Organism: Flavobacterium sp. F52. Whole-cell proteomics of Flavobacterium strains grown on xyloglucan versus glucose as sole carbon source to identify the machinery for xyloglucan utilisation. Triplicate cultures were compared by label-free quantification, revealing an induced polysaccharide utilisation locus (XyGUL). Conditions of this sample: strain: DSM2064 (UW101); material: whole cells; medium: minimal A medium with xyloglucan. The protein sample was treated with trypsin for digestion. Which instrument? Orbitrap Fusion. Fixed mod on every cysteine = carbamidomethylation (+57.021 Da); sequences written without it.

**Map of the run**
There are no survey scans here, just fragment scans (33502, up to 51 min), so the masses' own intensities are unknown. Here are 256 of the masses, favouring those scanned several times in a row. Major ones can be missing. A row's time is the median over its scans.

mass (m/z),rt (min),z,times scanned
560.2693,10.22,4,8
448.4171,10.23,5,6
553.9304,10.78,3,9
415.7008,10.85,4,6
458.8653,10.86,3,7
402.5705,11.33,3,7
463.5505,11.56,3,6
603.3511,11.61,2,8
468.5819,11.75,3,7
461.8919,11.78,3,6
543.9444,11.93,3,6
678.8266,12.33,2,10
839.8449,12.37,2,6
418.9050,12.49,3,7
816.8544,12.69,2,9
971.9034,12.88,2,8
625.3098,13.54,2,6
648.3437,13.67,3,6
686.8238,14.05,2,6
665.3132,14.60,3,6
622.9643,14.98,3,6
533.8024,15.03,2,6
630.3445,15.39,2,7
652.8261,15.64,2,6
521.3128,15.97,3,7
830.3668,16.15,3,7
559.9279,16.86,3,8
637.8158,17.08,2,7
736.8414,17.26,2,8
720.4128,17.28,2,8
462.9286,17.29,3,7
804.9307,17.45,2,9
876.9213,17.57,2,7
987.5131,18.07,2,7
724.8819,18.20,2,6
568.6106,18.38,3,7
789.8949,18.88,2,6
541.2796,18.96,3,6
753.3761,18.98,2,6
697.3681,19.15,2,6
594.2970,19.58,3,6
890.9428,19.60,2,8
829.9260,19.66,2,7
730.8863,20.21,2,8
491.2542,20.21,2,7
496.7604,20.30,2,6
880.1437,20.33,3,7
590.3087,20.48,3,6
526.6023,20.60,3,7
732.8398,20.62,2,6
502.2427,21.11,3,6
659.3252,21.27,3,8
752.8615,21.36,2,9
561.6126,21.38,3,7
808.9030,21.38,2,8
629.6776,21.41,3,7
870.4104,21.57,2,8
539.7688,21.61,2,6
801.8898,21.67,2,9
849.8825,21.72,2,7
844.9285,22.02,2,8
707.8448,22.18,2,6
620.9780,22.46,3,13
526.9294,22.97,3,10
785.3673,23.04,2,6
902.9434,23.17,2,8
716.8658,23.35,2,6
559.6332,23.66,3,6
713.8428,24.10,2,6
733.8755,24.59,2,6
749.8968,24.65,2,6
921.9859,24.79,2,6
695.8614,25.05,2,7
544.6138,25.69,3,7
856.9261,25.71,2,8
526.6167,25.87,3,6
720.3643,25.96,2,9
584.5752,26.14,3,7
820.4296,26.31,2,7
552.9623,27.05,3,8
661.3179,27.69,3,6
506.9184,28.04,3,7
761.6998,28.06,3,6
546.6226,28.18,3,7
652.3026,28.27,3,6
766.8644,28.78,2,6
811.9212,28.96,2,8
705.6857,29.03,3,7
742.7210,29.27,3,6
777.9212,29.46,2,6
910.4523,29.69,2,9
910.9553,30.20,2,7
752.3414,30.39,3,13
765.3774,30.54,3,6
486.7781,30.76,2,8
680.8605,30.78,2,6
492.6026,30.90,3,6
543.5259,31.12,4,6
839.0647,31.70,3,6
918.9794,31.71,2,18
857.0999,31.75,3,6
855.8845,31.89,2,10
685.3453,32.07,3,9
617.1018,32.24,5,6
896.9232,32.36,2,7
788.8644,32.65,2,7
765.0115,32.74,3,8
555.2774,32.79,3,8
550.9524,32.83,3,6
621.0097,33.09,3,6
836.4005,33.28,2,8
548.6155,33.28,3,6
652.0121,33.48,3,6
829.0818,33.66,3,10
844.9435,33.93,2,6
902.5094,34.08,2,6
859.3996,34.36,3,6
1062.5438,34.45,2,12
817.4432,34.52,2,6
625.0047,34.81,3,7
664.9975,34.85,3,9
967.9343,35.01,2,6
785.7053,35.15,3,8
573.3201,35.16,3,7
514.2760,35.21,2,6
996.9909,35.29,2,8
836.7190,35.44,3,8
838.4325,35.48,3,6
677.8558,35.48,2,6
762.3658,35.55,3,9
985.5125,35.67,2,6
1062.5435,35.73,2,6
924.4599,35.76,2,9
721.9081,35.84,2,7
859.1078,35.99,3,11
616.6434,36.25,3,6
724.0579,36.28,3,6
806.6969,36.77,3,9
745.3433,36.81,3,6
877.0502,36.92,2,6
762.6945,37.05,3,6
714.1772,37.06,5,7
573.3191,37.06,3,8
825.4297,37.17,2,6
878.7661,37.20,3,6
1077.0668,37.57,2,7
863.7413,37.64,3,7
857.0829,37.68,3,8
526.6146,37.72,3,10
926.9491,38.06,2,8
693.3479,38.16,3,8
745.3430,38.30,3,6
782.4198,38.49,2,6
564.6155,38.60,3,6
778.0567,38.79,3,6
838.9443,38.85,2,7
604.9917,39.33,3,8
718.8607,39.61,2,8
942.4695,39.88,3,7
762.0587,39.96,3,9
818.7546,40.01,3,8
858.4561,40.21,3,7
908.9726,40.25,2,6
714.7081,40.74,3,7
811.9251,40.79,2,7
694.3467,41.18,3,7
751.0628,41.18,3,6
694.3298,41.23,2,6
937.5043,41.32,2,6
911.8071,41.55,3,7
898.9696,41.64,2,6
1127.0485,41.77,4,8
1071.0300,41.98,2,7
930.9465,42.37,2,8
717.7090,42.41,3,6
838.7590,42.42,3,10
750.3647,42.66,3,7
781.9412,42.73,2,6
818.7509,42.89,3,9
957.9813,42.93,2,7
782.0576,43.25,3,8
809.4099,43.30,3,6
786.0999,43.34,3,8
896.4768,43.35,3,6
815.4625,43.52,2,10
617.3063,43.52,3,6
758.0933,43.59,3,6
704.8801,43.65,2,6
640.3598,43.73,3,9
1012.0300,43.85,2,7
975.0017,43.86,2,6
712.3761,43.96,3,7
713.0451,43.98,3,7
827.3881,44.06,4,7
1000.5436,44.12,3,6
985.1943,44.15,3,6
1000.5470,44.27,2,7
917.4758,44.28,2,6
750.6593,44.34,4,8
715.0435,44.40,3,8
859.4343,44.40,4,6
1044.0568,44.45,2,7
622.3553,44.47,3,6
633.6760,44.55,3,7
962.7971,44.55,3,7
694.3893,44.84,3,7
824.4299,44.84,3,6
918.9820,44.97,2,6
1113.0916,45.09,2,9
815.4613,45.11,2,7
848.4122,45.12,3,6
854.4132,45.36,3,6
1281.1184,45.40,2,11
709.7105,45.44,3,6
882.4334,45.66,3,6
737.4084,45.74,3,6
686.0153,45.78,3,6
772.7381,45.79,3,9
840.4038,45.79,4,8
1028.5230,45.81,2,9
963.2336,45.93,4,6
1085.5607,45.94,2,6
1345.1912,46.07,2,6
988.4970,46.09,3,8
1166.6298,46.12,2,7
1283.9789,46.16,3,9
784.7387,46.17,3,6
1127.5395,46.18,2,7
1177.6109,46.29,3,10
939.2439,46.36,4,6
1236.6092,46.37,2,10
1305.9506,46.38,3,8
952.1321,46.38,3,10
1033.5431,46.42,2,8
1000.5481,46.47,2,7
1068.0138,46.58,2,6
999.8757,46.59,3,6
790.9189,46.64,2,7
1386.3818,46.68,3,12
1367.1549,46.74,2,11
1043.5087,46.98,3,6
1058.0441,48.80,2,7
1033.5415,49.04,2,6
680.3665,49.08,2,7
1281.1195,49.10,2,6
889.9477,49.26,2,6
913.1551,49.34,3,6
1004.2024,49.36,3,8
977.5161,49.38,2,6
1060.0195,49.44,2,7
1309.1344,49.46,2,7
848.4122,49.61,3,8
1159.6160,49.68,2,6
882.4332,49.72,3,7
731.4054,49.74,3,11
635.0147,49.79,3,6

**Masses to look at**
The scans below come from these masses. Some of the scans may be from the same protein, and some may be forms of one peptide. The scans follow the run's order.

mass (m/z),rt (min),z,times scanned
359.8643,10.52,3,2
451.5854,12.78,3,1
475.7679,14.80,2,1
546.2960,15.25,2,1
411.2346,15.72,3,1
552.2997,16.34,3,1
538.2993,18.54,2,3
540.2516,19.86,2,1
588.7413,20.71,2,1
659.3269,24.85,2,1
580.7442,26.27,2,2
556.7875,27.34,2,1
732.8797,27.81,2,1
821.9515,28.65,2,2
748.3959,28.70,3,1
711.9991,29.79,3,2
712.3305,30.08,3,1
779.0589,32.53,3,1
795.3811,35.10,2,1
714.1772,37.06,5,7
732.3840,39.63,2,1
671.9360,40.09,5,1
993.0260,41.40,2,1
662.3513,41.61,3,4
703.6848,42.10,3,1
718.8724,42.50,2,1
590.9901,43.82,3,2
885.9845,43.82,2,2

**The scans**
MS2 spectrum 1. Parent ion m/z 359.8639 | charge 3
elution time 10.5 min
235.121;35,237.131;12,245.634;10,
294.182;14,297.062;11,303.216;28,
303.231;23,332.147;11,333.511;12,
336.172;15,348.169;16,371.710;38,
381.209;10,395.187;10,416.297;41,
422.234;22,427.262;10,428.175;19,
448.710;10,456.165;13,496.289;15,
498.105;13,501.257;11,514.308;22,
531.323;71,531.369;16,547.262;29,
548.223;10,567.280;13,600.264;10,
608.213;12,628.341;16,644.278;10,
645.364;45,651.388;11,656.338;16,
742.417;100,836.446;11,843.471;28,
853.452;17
Matched peaks:
mz,ion
303.216,y2 +KR
416.297,y3 +I
531.323,y4 +D
645.364,y5 +N
742.417,y6 +P
371.710,y6(2+)
843.471,y7 +T
422.234,y7(2+)
235.121,b2 +HP
336.172,b3 +T
547.262,b5 +PN
514.308,y4-NH3
628.341,y5-NH3
644.278,b6-H2O
428.175,internal TPND
Potential peptides:
1. HPTPNDIKR	confident, 99%

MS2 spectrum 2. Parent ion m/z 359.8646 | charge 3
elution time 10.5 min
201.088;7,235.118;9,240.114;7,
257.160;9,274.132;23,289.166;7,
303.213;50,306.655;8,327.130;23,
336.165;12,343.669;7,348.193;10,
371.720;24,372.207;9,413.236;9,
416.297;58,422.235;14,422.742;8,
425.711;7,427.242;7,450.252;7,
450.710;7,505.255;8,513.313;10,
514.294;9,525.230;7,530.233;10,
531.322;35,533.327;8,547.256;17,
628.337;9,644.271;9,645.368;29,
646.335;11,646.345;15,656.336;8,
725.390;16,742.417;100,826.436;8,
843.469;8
Same precursor as scan 1 and at about the same time. Shared peaks include that scan's b5, y2, y3, y4, y5, y6, y7 and y7(2+).
Matched peaks:
mz,ion
303.213,y2 +KR
416.297,y3 +I
531.322,y4 +D
645.368,y5 +N
742.417,y6 +P
843.469,y7 +T
422.235,y7(2+)
235.118,b2 +HP
336.165,b3 +T
547.256,b5 +PN
274.132,b5(2+)
513.313,y4-H2O
514.294,y4-NH3
257.160,y4-H2O(2+)
628.337,y5-NH3
725.390,y6-NH3
826.436,y7-NH3
413.236,y7-H2O(2+)
530.233,b5-NH3
644.271,b6-H2O
327.130,internal PND
525.230,internal PTPND
Potential peptides:
1. HPTPNDIKR	confident, 99%

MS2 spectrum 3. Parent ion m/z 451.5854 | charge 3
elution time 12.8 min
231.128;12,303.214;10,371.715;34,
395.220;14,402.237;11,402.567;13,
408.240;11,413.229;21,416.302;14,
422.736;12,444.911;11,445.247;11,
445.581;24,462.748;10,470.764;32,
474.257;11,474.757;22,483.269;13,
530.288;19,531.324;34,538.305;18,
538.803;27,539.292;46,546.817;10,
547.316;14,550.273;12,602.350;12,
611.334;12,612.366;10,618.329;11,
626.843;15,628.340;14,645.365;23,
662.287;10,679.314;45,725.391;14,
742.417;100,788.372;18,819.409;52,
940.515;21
Relative to scan 2, the neutral mass is about 275.16 Da heavier. Recurring here: scan 2's y2, y3, y4, y5 and y6. Shifted by that mass: scan 2's b3 to 611.334 (b5 here).
Matched peaks:
mz,ion
303.214,y2 +KR
416.302,y3 +I
531.324,y4 +D
645.365,y5 +N
742.417,y6 +P
371.715,y6(2+)
940.515,y8 +PT
470.764,y8(2+)
539.292,y9(2+) +H
413.229,b3 +FKH
611.334,b5 +PT
628.340,y5-NH3
725.391,y6-NH3
530.288,y9-H2O(2+)
395.220,b3-H2O
445.581,precursor-H2O(3+)
Potential peptides:
1. FKHPTPNDIKR	confident, 99%

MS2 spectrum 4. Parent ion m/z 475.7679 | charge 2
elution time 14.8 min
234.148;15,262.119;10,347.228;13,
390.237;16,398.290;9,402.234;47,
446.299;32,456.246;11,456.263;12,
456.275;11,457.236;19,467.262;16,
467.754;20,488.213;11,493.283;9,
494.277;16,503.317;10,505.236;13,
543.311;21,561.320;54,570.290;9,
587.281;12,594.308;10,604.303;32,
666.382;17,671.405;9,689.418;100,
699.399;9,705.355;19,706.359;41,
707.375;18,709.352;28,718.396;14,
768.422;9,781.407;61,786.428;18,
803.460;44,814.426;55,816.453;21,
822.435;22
Matched peaks:
mz,ion
234.148,y2 +SK
347.228,y3 +L
446.299,y4 +V
561.320,y5 +D
689.418,y6 +K
803.460,y7 +N
402.234,y7(2+)
262.119,b2 +FN
505.236,b4 +KD
604.303,b5 +V
543.311,y5-H2O
671.405,y6-H2O
488.213,b4-NH3
587.281,b5-NH3
786.428,b7-H2O
467.262,precursor-NH3(2+)
457.236,internal NKDV
Potential peptides:
1. FNKDVLSK	confident, 99%

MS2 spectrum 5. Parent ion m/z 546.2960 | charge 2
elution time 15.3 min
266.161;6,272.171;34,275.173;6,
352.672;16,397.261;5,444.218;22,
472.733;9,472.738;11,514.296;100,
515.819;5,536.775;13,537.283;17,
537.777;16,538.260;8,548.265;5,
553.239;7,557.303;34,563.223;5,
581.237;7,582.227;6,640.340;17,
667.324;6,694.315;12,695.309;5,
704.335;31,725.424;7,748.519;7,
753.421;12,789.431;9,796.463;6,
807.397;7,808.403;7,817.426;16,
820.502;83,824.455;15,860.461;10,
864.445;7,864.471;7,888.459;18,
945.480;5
Matched peaks:
mz,ion
275.173,y3 +AGK
864.445,y8
444.218,b4
557.303,b5 +L
704.335,b6 +M[+15.9949]
352.672,b6(2+)
817.426,b7 +L
888.459,b8 +A
945.480,b9 +G
640.340,b6-CH4SO
753.421,b7-CH4SO
824.455,b8-CH4SO
789.431,a7
860.461,a8
514.296,precursor-CH4SO(2+)
537.283,precursor-H2O(2+)
537.777,precursor-NH3(2+)
Potential peptides:
1. RATDLM[+15.9949]LAGK	confident, 99%

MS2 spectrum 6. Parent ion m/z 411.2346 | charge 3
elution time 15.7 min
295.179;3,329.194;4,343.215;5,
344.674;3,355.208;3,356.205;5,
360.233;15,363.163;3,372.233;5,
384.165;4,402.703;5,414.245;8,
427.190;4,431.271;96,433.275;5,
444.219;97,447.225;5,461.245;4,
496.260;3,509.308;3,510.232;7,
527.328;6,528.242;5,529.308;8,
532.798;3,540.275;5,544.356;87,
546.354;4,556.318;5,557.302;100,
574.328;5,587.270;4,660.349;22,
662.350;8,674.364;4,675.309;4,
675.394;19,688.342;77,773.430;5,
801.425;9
Matched peaks:
mz,ion
360.233,y3 +GKR
431.271,y4 +A
544.356,y5 +L
675.394,y6 +M
329.194,b3 +RAT
444.219,b4 +D
557.302,b5 +L
688.342,b6 +M
344.674,b6(2+)
801.425,b7 +L
414.245,y4-NH3
527.328,y5-NH3
427.190,b4-NH3
540.275,b5-NH3
529.308,a5
660.349,a6
773.430,a7
Potential peptides:
1. RATDLMLAGKR	confident, 99%

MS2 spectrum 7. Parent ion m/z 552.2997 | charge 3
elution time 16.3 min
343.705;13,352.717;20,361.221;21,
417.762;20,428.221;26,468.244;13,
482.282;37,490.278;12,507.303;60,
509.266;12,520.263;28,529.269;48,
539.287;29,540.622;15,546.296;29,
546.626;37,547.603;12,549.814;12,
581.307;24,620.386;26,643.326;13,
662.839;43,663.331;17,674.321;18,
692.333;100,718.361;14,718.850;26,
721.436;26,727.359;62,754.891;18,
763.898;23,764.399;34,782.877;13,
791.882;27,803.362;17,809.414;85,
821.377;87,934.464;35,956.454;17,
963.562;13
Matched peaks:
mz,ion
428.221,y4
529.269,y5 +T
692.333,y6 +Y
821.377,y7 +E
934.464,y8 +L
643.326,y11(2+) +HIT
763.898,y13(2+) +LQ
507.303,b4
620.386,b5 +I
721.436,b6 +T
361.221,b6(2+)
417.762,b7(2+) +L
963.562,b8 +E
482.282,b8(2+)
754.891,b13(2+)
674.321,y6-H2O
803.362,y7-H2O
490.278,b4-NH3
546.296,precursor-H2O(3+)
546.626,precursor-NH3(3+)
764.399,y13(2+) iso1
Potential peptides:
1. KLQHITLEYTGSHK	confident, 99%

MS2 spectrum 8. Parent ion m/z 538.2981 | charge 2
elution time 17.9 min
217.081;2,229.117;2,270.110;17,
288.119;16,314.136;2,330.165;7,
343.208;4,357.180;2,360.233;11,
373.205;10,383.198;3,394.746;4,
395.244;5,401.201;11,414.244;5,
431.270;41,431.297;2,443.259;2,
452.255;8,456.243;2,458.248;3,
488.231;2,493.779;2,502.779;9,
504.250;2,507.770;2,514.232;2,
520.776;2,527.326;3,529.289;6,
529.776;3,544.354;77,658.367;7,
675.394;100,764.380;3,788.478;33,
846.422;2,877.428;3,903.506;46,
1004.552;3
Compared with scan 6, this peptide measures about 156.10 Da lighter. Recurring here: that scan's y3, y4, y5 and y6. Moved by the same mass: that scan's b4 to 288.119 (b3 here), b5 to 401.201 (b4 here).
Matched peaks:
mz,ion
360.233,y3 +GKR
431.270,y4 +A
544.354,y5 +L
675.394,y6 +M
788.478,y7 +L
394.746,y7(2+)
903.506,y8 +D
452.255,y8(2+)
1004.552,y9 +T
502.779,y9(2+)
288.119,b3 +ATD
401.201,b4 +L
343.208,y3-NH3
414.244,y4-NH3
527.326,y5-NH3
658.367,y6-NH3
493.779,y9-H2O(2+)
270.110,b3-H2O
514.232,b5-H2O
373.205,a4
529.289,precursor-H2O(2+)
217.081,internal TD
229.117,internal DL
330.165,internal TDL
Potential peptides:
1. ATDLMLAGKR	confident, 99%

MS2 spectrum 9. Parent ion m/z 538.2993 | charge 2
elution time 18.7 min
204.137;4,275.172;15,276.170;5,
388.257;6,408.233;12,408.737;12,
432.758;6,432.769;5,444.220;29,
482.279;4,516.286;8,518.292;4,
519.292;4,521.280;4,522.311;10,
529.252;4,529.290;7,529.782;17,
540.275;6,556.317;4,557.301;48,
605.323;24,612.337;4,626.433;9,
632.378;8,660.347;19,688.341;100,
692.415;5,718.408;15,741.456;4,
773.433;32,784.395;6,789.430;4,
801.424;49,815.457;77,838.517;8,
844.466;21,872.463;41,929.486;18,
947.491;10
Against scan 5, this peptide measures about 15.99 Da lighter. Recurring here: scan 5's b4, b5 and y3. Shifted by that mass: scan 5's b6 to 688.341, b7 to 801.424, b8 to 872.463, b9 to 929.486.
Matched peaks:
mz,ion
204.137,y2 +GK
275.172,y3 +A
388.257,y4 +L
519.292,y5 +M
632.378,y6 +L
444.220,b4
557.301,b5 +L
688.341,b6 +M
801.424,b7 +L
872.463,b8 +A
929.486,b9 +G
540.275,b5-NH3
784.395,b7-NH3
660.347,a6
773.433,a7
844.466,a8
529.290,precursor-H2O(2+)
529.782,precursor-NH3(2+)
Potential peptides:
1. RATDLMLAGK	confident, 99%
Further peaks fit a co-eluting peptide: MKPLSIETR/2 at m/z 537.80, with y4 518.292, y5 605.323, y6 718.408, y7 815.457

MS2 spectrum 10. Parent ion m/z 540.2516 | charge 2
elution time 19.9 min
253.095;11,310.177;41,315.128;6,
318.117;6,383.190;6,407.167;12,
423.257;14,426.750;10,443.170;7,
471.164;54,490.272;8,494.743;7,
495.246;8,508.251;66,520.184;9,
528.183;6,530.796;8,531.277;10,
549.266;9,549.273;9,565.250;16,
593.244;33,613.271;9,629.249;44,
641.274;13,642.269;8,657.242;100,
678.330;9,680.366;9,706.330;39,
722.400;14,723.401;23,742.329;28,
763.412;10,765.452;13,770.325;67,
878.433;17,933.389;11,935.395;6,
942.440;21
Matched peaks:
mz,ion
310.177,y2 +YK
423.257,y3 +I
680.366,y5 +AW
942.440,y7 +DM[+15.9949]
253.095,b2 +HD
471.164,b4 +M[+15.9949]A
657.242,b5 +W
770.325,b6 +I
933.389,b7 +Y
763.412,y6-CH4SO
878.433,y7-CH4SO
407.167,b4-CH4SO
593.244,b5-CH4SO
706.330,b6-CH4SO
443.170,a4
629.249,a5
742.329,a6
508.251,precursor-CH4SO(2+)
520.184,internal DM[+15.9949]AW
Potential peptides:
1. HDM[+15.9949]AWIYK	confident, 99%

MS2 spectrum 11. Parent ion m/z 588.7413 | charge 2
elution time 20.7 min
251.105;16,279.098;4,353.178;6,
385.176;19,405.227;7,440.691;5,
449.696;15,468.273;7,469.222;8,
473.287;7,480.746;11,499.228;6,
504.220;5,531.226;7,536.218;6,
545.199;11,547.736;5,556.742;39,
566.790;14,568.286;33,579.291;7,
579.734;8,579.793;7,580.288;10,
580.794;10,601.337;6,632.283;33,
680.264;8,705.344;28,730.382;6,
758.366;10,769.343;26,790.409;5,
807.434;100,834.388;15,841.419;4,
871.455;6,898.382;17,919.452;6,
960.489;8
Matched peaks:
mz,ion
469.222,y3 +M[+15.9949]FR
632.283,y4 +Y
769.343,y5 +H
385.176,y5(2+)
898.382,y6 +E
449.696,y6(2+)
531.226,y7(2+) +Y
279.098,b2 +DY
545.199,b4 +EH
405.227,y3-CH4SO
568.286,y4-CH4SO
705.344,y5-CH4SO
353.178,y5-CH4SO(2+)
834.388,y6-CH4SO
440.691,y6-H2O(2+)
499.228,y7-CH4SO(2+)
251.105,a2
556.742,precursor-CH4SO(2+)
579.734,precursor-H2O(2+)
Potential peptides:
1. DYEHYM[+15.9949]FR	confident, 99%
Further peaks fit a co-eluting peptide: TREEIELMR/2 at m/z 588.80, with b6 758.366, y6 790.409, b7 871.455, y7 919.452

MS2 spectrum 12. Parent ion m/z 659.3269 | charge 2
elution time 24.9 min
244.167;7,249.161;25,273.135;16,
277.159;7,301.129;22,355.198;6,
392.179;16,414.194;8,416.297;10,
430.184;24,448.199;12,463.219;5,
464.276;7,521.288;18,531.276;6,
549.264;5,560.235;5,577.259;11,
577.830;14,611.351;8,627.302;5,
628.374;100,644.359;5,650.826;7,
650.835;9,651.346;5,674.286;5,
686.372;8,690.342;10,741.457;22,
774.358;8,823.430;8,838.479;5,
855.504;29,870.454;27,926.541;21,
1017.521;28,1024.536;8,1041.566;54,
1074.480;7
Matched peaks:
mz,ion
244.167,y2 +PK
531.276,y5 +TGE
644.359,y6 +I
870.454,y8 +PE
1017.521,y9 +F
301.129,b2 +HY
448.199,b3 +F
674.286,b5 +PE
1074.480,b9
355.198,y3-H2O
430.184,b3-H2O
273.135,a2
Potential peptides:
1. HYFPEITGEPK	confident, 99%
Further peaks fit a co-eluting peptide: YIDANIPDKIR/2 at m/z 659.36, with b3 392.179, y3 416.297, b4 463.219, b5 577.259, y5 628.374, b6 690.342, y6 741.457, y7 855.504, y8 926.541, y9 1041.566

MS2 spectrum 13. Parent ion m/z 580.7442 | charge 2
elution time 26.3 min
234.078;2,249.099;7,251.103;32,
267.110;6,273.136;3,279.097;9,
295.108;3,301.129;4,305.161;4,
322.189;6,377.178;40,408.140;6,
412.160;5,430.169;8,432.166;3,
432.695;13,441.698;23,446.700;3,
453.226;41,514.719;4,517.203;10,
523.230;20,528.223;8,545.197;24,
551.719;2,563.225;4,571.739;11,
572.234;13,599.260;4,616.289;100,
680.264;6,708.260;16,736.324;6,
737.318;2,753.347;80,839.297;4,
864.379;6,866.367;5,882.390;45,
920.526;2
Relative to scan 11, the neutral mass is about 15.99 Da lighter. The peaks in common include that scan's b2 and b4. Shifted by that mass, divided by the ion's charge: scan 11's y3 to 453.226, y4 to 616.289, y5 to 753.347, y5(2+) to 377.178, y6 to 882.390.
Matched peaks:
mz,ion
322.189,y2 +FR
453.226,y3 +M
616.289,y4 +Y
753.347,y5 +H
377.178,y5(2+)
882.390,y6 +E
441.698,y6(2+)
523.230,y7(2+) +Y
279.097,b2 +DY
408.140,b3 +E
545.197,b4 +H
708.260,b5 +Y
839.297,b6 +M
305.161,y2-NH3
599.260,y4-NH3
736.324,y5-NH3
864.379,y6-H2O
432.695,y6-H2O(2+)
514.719,y7-NH3(2+)
251.103,a2
517.203,a4
680.264,a5
571.739,precursor-H2O(2+)
572.234,precursor-NH3(2+)
249.099,internal EH-H2O
267.110,internal EH
273.136,internal HY-CO
295.108,internal YM
301.129,internal HY
412.160,internal YEH-H2O
430.169,internal YEH
432.166,internal HYM
Potential peptides:
1. DYEHYMFR	confident, 99%

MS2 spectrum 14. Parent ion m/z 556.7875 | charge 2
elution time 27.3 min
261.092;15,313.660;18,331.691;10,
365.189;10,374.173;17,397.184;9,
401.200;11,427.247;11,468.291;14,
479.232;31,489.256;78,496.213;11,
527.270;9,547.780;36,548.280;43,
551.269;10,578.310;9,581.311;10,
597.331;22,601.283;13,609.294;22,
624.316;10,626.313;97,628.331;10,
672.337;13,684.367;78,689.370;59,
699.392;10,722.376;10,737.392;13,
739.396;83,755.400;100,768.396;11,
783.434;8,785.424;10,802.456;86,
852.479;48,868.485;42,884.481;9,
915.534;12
Matched peaks:
mz,ion
489.256,y3 +WQR
626.313,y4 +H
313.660,y4(2+)
739.396,y5 +L
852.479,y6 +I
261.092,b2 +EM
374.173,b3 +I
624.316,b5 +LH
722.376,y5-NH3
547.780,precursor-H2O(2+)
548.280,precursor-H2O(2+) iso1
Potential peptides:
1. EMILHWQR	confident, 99%
Further peaks fit a co-eluting peptide: NNLHPIILASEAHLK/3 at m/z 557.32, with y4 468.291, b4 479.232, y5 597.331, y6 684.367, b6 689.370, y7 755.400, b7 802.456, y8 868.485, b8 915.534

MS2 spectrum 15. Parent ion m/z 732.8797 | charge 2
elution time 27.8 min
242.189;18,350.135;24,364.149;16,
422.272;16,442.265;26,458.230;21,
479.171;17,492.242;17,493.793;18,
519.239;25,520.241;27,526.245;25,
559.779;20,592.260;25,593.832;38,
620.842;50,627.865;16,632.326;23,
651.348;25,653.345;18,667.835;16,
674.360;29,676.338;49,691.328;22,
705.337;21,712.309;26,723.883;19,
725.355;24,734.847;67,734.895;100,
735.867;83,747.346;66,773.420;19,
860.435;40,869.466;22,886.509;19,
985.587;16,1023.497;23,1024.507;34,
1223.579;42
Matched peaks:
mz,ion
519.239,y5
632.326,y6 +I
747.346,y7 +D
860.435,y8 +L
1023.497,y9 +Y
1223.579,y11 +AE
676.338,y12(2+) +K
242.189,b2 +LK
442.265,b4 +AE
723.883,precursor-H2O(2+)
364.149,internal AEY
492.242,internal KAEY
Potential peptides:
1. LKAEYLDIADDAK	confident, 99%

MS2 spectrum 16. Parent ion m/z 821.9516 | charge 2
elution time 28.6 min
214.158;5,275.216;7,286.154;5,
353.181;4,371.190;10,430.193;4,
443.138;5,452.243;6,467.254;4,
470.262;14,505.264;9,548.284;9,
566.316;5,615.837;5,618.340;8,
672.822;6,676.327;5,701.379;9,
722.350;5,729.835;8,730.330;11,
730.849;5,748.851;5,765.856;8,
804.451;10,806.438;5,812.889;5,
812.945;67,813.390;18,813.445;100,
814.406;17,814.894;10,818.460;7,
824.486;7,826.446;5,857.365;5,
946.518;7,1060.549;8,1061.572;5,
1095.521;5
Matched peaks:
mz,ion
505.264,y4
618.340,y5 +I
818.460,y7 +SI
946.518,y8 +Q
1060.549,y9 +N
701.379,y12(2+) +EVL
371.190,b3 +QIE
470.262,b4 +V
353.181,b3-H2O
452.243,b4-H2O
566.316,b5-NH3
214.158,a2
812.945,precursor-H2O(2+)
813.445,precursor-NH3(2+)
Potential peptides:
1. QIEVLNQSIIDDKK	confident, 99%

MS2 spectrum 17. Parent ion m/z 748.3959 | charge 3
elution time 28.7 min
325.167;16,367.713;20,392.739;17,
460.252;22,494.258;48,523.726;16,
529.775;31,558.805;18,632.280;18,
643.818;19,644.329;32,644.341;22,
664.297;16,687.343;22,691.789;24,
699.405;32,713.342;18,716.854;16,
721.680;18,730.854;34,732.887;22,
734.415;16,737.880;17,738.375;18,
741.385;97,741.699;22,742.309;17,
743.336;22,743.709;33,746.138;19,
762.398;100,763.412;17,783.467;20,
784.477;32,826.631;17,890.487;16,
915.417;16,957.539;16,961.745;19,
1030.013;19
Matched peaks:
mz,ion
460.252,y4
783.467,y7 +PIL
957.539,y9 +SS
741.385,y15(2+)
325.167,b6(2+)
762.398,b7 +I
494.258,b9(2+) +PQ
529.775,b10(2+) +A
643.818,b13(2+) +GGN
687.343,b14(2+) +S
730.854,b15(2+) +S
732.887,y15-NH3(2+)
Potential peptides:
1. HFAVHGIPQAGGNSSPILVGER	probable, 90%

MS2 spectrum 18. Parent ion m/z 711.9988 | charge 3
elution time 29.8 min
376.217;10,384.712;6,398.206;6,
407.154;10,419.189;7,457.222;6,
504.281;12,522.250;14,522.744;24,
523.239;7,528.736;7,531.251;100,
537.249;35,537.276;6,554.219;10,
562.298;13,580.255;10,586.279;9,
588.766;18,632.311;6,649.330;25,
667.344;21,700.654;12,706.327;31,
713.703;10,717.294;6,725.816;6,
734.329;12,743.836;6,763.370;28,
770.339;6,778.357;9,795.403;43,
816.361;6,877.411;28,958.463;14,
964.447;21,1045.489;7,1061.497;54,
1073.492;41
Matched peaks:
mz,ion
376.217,y3 +TQK
562.298,y4 +W
649.330,y5 +S
763.370,y6 +N
877.411,y7 +N
964.447,y8 +S
1061.497,y9 +P
531.251,y9(2+)
588.766,y10(2+) +D
734.329,y12(2+) +QY
504.281,b4
667.344,b5 +Y
795.403,b6 +Q
398.206,b6(2+)
958.463,b7 +Y
1073.492,b8 +D
537.249,b8(2+)
632.311,y5-NH3
522.250,y9-H2O(2+)
522.744,y9-NH3(2+)
580.255,y10-NH3(2+)
725.816,y12-NH3(2+)
528.736,b8-NH3(2+)
706.327,precursor-NH3(3+)
407.154,internal QYD
554.219,internal DFYQ
Potential peptides:
1. LKDFYQYDPSNNSWTQK	confident, 99%

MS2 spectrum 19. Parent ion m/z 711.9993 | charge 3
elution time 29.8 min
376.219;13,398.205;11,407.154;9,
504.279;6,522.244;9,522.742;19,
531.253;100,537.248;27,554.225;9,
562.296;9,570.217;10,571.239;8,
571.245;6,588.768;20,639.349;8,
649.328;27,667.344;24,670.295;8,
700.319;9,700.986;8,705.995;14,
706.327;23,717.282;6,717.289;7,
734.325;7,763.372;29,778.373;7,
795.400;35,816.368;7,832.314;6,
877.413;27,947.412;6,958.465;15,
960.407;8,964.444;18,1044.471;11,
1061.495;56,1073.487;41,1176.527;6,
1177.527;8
The same precursor as scan 18 and at about the same time. Recurring here: scan 18's y5, y6, y7, y8, y9, y9(2+), y10(2+) and y12(2+).
Matched peaks:
mz,ion
376.219,y3 +TQK
562.296,y4 +W
649.328,y5 +S
763.372,y6 +N
877.413,y7 +N
964.444,y8 +S
1061.495,y9 +P
531.253,y9(2+)
1176.527,y10 +D
588.768,y10(2+)
670.295,y11(2+) +Y
734.325,y12(2+) +Q
504.279,b4
667.344,b5 +Y
795.400,b6 +Q
398.205,b6(2+)
958.465,b7 +Y
1073.487,b8 +D
537.248,b8(2+)
947.412,y8-NH3
1044.471,y9-NH3
522.244,y9-H2O(2+)
522.742,y9-NH3(2+)
778.373,b6-NH3
639.349,a5
705.995,precursor-H2O(3+)
706.327,precursor-NH3(3+)
407.154,internal QYD
554.225,internal DFYQ
570.217,internal YQYD
1177.527,y10 iso1
Potential peptides:
1. LKDFYQYDPSNNSWTQK	confident, 99%

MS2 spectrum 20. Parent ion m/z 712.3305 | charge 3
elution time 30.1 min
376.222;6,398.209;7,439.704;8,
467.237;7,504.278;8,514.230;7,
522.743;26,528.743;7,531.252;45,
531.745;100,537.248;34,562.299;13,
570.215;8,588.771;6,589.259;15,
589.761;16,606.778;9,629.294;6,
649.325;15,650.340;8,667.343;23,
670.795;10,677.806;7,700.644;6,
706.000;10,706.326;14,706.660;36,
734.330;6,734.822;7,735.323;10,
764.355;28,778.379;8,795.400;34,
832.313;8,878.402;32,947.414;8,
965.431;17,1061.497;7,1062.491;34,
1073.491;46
Relative to scan 19, the neutral mass is about 0.99 Da heavier. Shared peaks include scan 19's b5, b6, b6(2+), b8, b8(2+), y3, y4 and y5. Moved by the same mass, divided by the ion's charge: scan 19's y6 to 764.355, y7 to 878.402, y8 to 965.431, y9 to 1062.491, y9(2+) to 531.745.
Matched peaks:
mz,ion
376.222,y3 +TQK
562.299,y4 +W
649.325,y5 +S
764.355,y6 +N[+0.9840]
878.402,y7 +N
439.704,y7(2+)
965.431,y8 +S
1062.491,y9 +P
531.745,y9(2+)
589.259,y10(2+) +D
670.795,y11(2+) +Y
734.822,y12(2+) +Q
947.414,y15(2+) +DFY
504.278,b4
667.343,b5 +Y
795.400,b6 +Q
398.209,b6(2+)
1073.491,b8 +YD
537.248,b8(2+)
629.294,b10(2+) +PS
522.743,y9-H2O(2+)
778.379,b6-NH3
528.743,b8-NH3(2+)
677.806,b11-NH3(2+)
735.323,b12-NH3(2+)
706.326,precursor-H2O(3+)
706.660,precursor-NH3(3+)
589.761,y10(2+) iso1
Potential peptides:
1. LKDFYQYDPSNN[+0.9840]SWTQK	probable, 95%

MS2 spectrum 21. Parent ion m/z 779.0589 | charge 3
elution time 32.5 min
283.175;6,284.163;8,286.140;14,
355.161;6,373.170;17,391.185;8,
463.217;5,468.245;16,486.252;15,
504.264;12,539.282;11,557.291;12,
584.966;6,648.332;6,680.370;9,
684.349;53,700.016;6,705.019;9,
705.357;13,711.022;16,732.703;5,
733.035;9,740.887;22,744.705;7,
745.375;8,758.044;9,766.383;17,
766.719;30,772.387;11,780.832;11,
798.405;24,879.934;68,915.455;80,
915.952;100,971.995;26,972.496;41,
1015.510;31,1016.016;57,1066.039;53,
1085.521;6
Matched peaks: no ion series assigned
Potential peptides: no reliable match

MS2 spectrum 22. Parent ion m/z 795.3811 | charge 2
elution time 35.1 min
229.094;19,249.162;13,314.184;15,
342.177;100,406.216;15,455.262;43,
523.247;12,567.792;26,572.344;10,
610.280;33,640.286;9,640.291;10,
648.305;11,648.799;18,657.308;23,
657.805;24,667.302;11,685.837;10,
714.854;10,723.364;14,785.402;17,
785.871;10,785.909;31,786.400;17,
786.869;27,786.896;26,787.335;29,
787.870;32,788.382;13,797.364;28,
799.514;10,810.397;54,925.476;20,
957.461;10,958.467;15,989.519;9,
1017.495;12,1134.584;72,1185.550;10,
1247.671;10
Matched peaks:
mz,ion
523.247,y4
610.280,y5 +S
723.364,y6 +L
810.397,y7 +S
957.461,y8 +F
1185.550,y10 +NN
657.308,y11(2+) +Q
648.305,y11-H2O(2+)
648.799,y11-NH3(2+)
249.162,a2
786.869,precursor-NH3(2+)
657.805,y11(2+) iso1
Potential peptides:
1. YIQNNFSLSDFNK	confident, 99%
Further peaks fit a co-eluting peptide: NNIIPIGVTSMSAGSK/2 at m/z 794.92, with b2 229.094, b3 342.177, b4 455.262, y7 667.302, y12 1134.584

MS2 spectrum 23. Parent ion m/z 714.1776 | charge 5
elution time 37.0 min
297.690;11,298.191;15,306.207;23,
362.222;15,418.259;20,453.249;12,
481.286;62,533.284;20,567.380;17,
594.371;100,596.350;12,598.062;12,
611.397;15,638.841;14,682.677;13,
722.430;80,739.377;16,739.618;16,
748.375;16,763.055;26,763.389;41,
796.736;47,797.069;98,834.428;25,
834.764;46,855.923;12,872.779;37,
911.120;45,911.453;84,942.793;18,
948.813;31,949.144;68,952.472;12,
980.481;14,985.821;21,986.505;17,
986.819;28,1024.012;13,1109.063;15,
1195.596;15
Matched peaks: no ion series assigned
Potential peptides: not identified

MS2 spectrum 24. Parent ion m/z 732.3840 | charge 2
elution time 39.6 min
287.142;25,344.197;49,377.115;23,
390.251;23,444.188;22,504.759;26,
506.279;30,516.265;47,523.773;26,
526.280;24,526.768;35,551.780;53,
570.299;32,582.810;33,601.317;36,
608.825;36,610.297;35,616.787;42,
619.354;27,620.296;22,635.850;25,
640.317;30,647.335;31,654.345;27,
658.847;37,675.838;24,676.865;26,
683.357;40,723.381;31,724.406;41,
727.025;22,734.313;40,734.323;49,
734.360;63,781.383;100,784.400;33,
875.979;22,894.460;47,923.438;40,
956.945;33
Matched peaks:
mz,ion
781.383,y7
894.460,y8 +I
516.265,y9(2+) +H
551.780,y10(2+) +A
658.847,y12(2+) +TL
570.299,b5
620.296,y5-NH3
344.197,b3-H2O
723.381,precursor-H2O(2+)
Potential peptides:
1. FTLAHIGSFLSDR	probable, 90%

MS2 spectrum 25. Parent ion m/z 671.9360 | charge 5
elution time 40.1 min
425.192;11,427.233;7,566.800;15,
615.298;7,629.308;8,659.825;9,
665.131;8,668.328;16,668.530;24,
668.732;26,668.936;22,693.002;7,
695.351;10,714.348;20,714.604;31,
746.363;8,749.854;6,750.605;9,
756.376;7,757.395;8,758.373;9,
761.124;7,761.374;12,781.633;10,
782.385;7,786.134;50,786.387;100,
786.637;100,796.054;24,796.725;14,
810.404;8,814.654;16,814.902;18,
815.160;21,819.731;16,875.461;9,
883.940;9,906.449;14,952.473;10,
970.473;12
Matched peaks:
mz,ion
875.461,y7
566.800,y9(2+) +KE
659.825,y11(2+) +AD
695.351,y12(2+) +A
796.054,y20(3+)
819.731,y21(3+) +A
906.449,y23(3+) +FI
786.387,b6
758.373,b13-NH3(2+)
668.328,precursor-H2O(5+)
668.530,precursor-NH3(5+)
425.192,internal TWH
668.732,precursor-NH3(5+) iso1
668.936,precursor-NH3(5+) iso2
Potential peptides:
1. TLTWHFIAPNVHDFTWAADKEYTHDIVK	probable, 90%

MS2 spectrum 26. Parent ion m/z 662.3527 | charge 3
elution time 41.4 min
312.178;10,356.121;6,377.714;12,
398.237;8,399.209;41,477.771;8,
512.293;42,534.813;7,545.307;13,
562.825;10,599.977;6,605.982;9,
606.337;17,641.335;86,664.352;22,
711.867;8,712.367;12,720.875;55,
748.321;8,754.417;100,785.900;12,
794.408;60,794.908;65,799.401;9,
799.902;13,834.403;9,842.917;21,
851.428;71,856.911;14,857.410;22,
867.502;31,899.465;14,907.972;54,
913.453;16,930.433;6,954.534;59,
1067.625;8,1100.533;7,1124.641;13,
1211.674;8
Matched peaks:
mz,ion
312.178,y2 +HR
399.209,y3 +S
512.293,y4 +I
641.335,y5 +E
754.417,y6 +L
377.714,y6(2+)
867.502,y7 +I
954.534,y8 +S
477.771,y8(2+)
1067.625,y9 +L
1124.641,y10 +G
562.825,y10(2+)
1211.674,y11 +S
606.337,y11(2+)
720.875,y13(2+) +ND
794.408,y14(2+) +F
851.428,y15(2+) +N
907.972,y16(2+) +L
398.237,b4
545.307,b5 +F
711.867,y13-H2O(2+)
712.367,y13-NH3(2+)
785.900,y14-NH3(2+)
842.917,y15-NH3(2+)
899.465,y16-NH3(2+)
1100.533,b11-H2O
794.908,y14(2+) iso1
Potential peptides:
1. AVLNFNDSGLSILEISHR	confident, 99%

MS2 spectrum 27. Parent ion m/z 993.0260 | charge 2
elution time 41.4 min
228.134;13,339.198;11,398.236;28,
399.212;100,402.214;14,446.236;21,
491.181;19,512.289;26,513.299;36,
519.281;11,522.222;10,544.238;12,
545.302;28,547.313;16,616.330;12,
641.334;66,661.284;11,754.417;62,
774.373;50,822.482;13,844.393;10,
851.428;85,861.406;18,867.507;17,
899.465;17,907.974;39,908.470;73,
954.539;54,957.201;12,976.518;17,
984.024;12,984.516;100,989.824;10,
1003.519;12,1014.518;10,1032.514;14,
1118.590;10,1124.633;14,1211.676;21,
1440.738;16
The same neutral mass as scan 26, at another charge and at about the same time. The peaks in common include scan 26's y5, y6, y7, y8, y10, y11, y15(2+) and y16(2+).
Matched peaks:
mz,ion
399.212,y3 +SHR
512.289,y4 +I
641.334,y5 +E
754.417,y6 +L
867.507,y7 +I
954.539,y8 +S
1124.633,y10 +GL
1211.676,y11 +S
1440.738,y13 +ND
851.428,y15(2+) +NF
907.974,y16(2+) +L
398.236,b4
545.302,b5 +F
774.373,b7 +ND
861.406,b8 +S
899.465,y16-NH3(2+)
844.393,b8-NH3
984.024,precursor-H2O(2+)
984.516,precursor-NH3(2+)
228.134,internal LN
908.470,y16(2+) iso1
Potential peptides:
1. AVLNFNDSGLSILEISHR	confident, 99%

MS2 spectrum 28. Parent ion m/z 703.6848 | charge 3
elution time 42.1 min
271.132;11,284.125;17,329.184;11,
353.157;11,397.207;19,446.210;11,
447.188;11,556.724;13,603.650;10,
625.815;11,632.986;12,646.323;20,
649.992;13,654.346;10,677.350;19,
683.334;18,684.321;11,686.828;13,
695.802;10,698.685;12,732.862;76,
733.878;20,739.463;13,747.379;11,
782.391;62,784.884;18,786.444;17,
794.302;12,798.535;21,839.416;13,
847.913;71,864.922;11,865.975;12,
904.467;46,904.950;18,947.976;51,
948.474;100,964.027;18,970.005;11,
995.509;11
Matched peaks:
mz,ion
625.815,y11(2+)
683.334,y12(2+) +D
732.862,y13(2+) +V
782.391,y14(2+) +V
847.913,y15(2+) +M
904.467,y16(2+) +L
947.976,y17(2+) +S
329.184,y3-H2O
839.416,y15-NH3(2+)
284.125,b3-H2O
397.207,b4-H2O
948.474,y17(2+) iso1
Potential peptides:
1. DVSLMVVDFAEKEEIGEAK	likely, 65%
2. DVSLMVVDFAEKEELGEAK	unlikely, 25%
Leucine and isoleucine cannot be told apart here.

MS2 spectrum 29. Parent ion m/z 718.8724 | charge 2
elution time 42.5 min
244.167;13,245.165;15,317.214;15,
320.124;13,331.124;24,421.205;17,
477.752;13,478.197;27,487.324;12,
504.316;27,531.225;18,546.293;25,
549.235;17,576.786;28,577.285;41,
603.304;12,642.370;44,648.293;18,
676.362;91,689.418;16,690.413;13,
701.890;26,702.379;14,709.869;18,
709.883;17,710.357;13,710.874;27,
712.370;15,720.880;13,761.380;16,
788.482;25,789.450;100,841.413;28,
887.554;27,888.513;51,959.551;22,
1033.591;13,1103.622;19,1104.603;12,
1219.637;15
Matched peaks:
mz,ion
244.167,y2 +PK
504.316,y4 +FL
676.362,y6 +GD
789.450,y7 +I
888.513,y8 +V
959.551,y9 +A
1103.622,y11 +GS
478.197,b5
549.235,b6 +A
648.293,b7 +V
761.380,b8 +I
531.225,b6-H2O
709.869,precursor-H2O(2+)
710.357,precursor-NH3(2+)
320.124,internal FDG
331.124,internal DGSA
Potential peptides:
1. AFDGSAVIGDFLPK	confident, 99%

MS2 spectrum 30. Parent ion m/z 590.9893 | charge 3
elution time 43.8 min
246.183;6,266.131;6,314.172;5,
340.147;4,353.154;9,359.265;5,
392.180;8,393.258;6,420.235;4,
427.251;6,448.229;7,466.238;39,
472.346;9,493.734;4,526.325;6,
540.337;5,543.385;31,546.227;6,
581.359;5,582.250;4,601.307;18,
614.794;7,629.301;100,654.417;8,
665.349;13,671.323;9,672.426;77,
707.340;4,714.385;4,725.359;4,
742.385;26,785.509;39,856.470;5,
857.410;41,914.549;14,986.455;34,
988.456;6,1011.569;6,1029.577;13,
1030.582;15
Matched peaks:
mz,ion
246.183,y2 +VK
359.265,y3 +L
472.346,y4 +L
543.385,y5 +A
672.426,y6 +E
785.509,y7 +L
393.258,y7(2+)
914.549,y8 +E
1029.577,y9 +D
353.154,b3 +HQS
466.238,b4 +L
629.301,b5 +Y
742.385,b6 +L
857.410,b7 +D
986.455,b8 +E
493.734,b8(2+)
614.794,b10(2+) +LE
654.417,y6-H2O
1011.569,y9-H2O
448.229,b4-H2O
725.359,b6-NH3
601.307,a5
714.385,a6
314.172,internal LEA
392.180,internal YLD
427.251,internal LEAL
1030.582,y9 iso1
Potential peptides:
1. HQSLYLDELEALLVK	confident, 99%

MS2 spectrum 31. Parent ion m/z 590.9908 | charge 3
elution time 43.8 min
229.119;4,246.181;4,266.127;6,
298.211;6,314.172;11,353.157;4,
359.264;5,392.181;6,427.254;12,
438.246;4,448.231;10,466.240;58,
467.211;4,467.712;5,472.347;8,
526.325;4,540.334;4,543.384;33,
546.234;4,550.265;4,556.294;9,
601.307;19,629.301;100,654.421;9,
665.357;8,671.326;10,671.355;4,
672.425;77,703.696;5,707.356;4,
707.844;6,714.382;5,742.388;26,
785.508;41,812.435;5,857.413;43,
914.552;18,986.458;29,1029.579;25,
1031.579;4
The same precursor as scan 30 and at about the same time. The peaks in common include scan 30's y2, y3, y4, y5, y6, y7, y8 and y9.
Matched peaks:
mz,ion
246.181,y2 +VK
359.264,y3 +L
472.347,y4 +L
543.384,y5 +A
672.425,y6 +E
785.508,y7 +L
914.552,y8 +E
1029.579,y9 +D
266.127,b2 +HQ
353.157,b3 +S
466.240,b4 +L
629.301,b5 +Y
742.388,b6 +L
857.413,b7 +D
986.458,b8 +E
550.265,b9(2+) +L
654.421,y6-H2O
448.231,b4-H2O
438.246,a4
601.307,a5
229.119,internal LD
298.211,internal ALL
314.172,internal LEA
392.181,internal YLD
427.254,internal LEAL
Potential peptides:
1. HQSLYLDELEALLVK	confident, 99%

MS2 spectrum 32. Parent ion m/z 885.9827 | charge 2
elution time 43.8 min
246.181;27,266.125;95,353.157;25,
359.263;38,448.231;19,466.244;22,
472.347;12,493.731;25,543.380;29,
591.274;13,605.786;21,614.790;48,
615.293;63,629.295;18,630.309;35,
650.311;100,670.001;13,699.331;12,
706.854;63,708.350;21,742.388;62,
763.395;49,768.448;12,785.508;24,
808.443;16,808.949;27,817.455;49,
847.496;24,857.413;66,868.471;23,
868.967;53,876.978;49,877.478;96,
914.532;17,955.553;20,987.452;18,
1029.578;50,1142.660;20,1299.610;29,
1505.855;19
The same neutral mass as scan 31, at another charge and at about the same time. The peaks in common include scan 31's b6, b7, y2, y3, y4, y5, y7 and y9.
Matched peaks:
mz,ion
246.181,y2 +VK
359.263,y3 +L
472.347,y4 +L
543.380,y5 +A
785.508,y7 +LE
1029.578,y9 +DE
1142.660,y10 +L
1505.855,y13 +SLY
817.455,y14(2+) +Q
266.125,b2 +HQ
353.157,b3 +S
466.244,b4 +L
629.295,b5 +Y
742.388,b6 +L
857.413,b7 +D
493.731,b8(2+) +E
614.790,b10(2+) +LE
1299.610,b11 +A
650.311,b11(2+)
706.854,b12(2+) +L
763.395,b13(2+) +L
808.443,y14-H2O(2+)
808.949,y14-NH3(2+)
448.231,b4-H2O
605.786,b10-H2O(2+)
876.978,precursor-H2O(2+)
877.478,precursor-NH3(2+)
615.293,b10(2+) iso1
Potential peptides:
1. HQSLYLDELEALLVK	confident, 99%

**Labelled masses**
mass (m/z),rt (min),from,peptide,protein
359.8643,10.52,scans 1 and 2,HPTPNDIKR,Peptidase M1 membrane alanine aminopeptidase domain-containing protein (A0AAC9D152)
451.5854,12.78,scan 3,FKHPTPNDIKR,Peptidase M1 membrane alanine aminopeptidase domain-containing protein (A0AAC9D152)
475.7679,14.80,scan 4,FNKDVLSK,-
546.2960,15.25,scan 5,RATDLM[+15.9949]LAGK,ahcY
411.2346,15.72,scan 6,RATDLMLAGKR,ahcY
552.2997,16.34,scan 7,KLQHITLEYTGSHK,-
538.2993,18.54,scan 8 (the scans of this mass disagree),ATDLMLAGKR,ahcY
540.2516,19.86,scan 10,HDM[+15.9949]AWIYK,Cytochrome c (A0AAC9CYG3)
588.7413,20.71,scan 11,DYEHYM[+15.9949]FR,-
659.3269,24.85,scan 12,HYFPEITGEPK,ydiU
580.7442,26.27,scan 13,DYEHYMFR,-
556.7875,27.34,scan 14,EMILHWQR,ydiU
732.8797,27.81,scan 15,LKAEYLDIADDAK,-
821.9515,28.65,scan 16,QIEVLNQSIIDDKK,-
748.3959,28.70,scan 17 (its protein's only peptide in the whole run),HFAVHGIPQAGGNSSPILVGER,"Xylan 1,4-beta-xylosidase (A0AAC9D4M3) (rests on one peptide)"
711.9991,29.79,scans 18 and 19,LKDFYQYDPSNNSWTQK,-
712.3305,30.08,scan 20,LKDFYQYDPSNN[+0.9840]SWTQK,-
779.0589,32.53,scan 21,unknown,-
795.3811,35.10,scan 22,YIQNNFSLSDFNK,Patatin (A0A444VTC8)
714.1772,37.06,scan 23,unknown,-
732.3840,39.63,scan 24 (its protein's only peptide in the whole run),FTLAHIGSFLSDR,Glycosyl transferase family 1 (A0A246G9A9) (rests on one peptide)
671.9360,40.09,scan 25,TLTWHFIAPNVHDFTWAADKEYTHDIVK,Peptidase M1 membrane alanine aminopeptidase domain-containing protein (A0AAC9D152)
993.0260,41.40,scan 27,AVLNFNDSGLSILEISHR,-
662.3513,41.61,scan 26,AVLNFNDSGLSILEISHR,-
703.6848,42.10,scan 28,DVSLMVVDFAEKEEIGEAK (I or L uncertain),START-like domain-containing protein (A0A1G5JFG8)
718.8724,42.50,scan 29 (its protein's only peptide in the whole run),AFDGSAVIGDFLPK,Fumarylacetoacetate (FAA) hydrolase (A0A444W4E8) (rests on one peptide)
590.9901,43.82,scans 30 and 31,HQSLYLDELEALLVK,-
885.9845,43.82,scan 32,HQSLYLDELEALLVK,-

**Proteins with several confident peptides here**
- Scans 1, 2, 3 and 25: 3 peptides of Peptidase M1 membrane alanine aminopeptidase domain-containing protein (BB050_01412, A0AAC9D152, Flavobacterium anhuiense). These scans cover residues 273-300 and 496-506 of its 640 residues.
- Scans 5, 6, 8 and 9: 3 peptides of Adenosylhomocysteinase (ahcY, A0ABY0L747, Flavobacterium anhuiense). These scans cover residues 211-221 of its 438 residues.
- Scans 12 and 14: 2 peptides of Protein nucleotidyltransferase YdiU (ydiU, A0ABY0LMZ5, Flavobacterium anhuiense). These scans cover residues 226-236 and 252-259 of its 522 residues.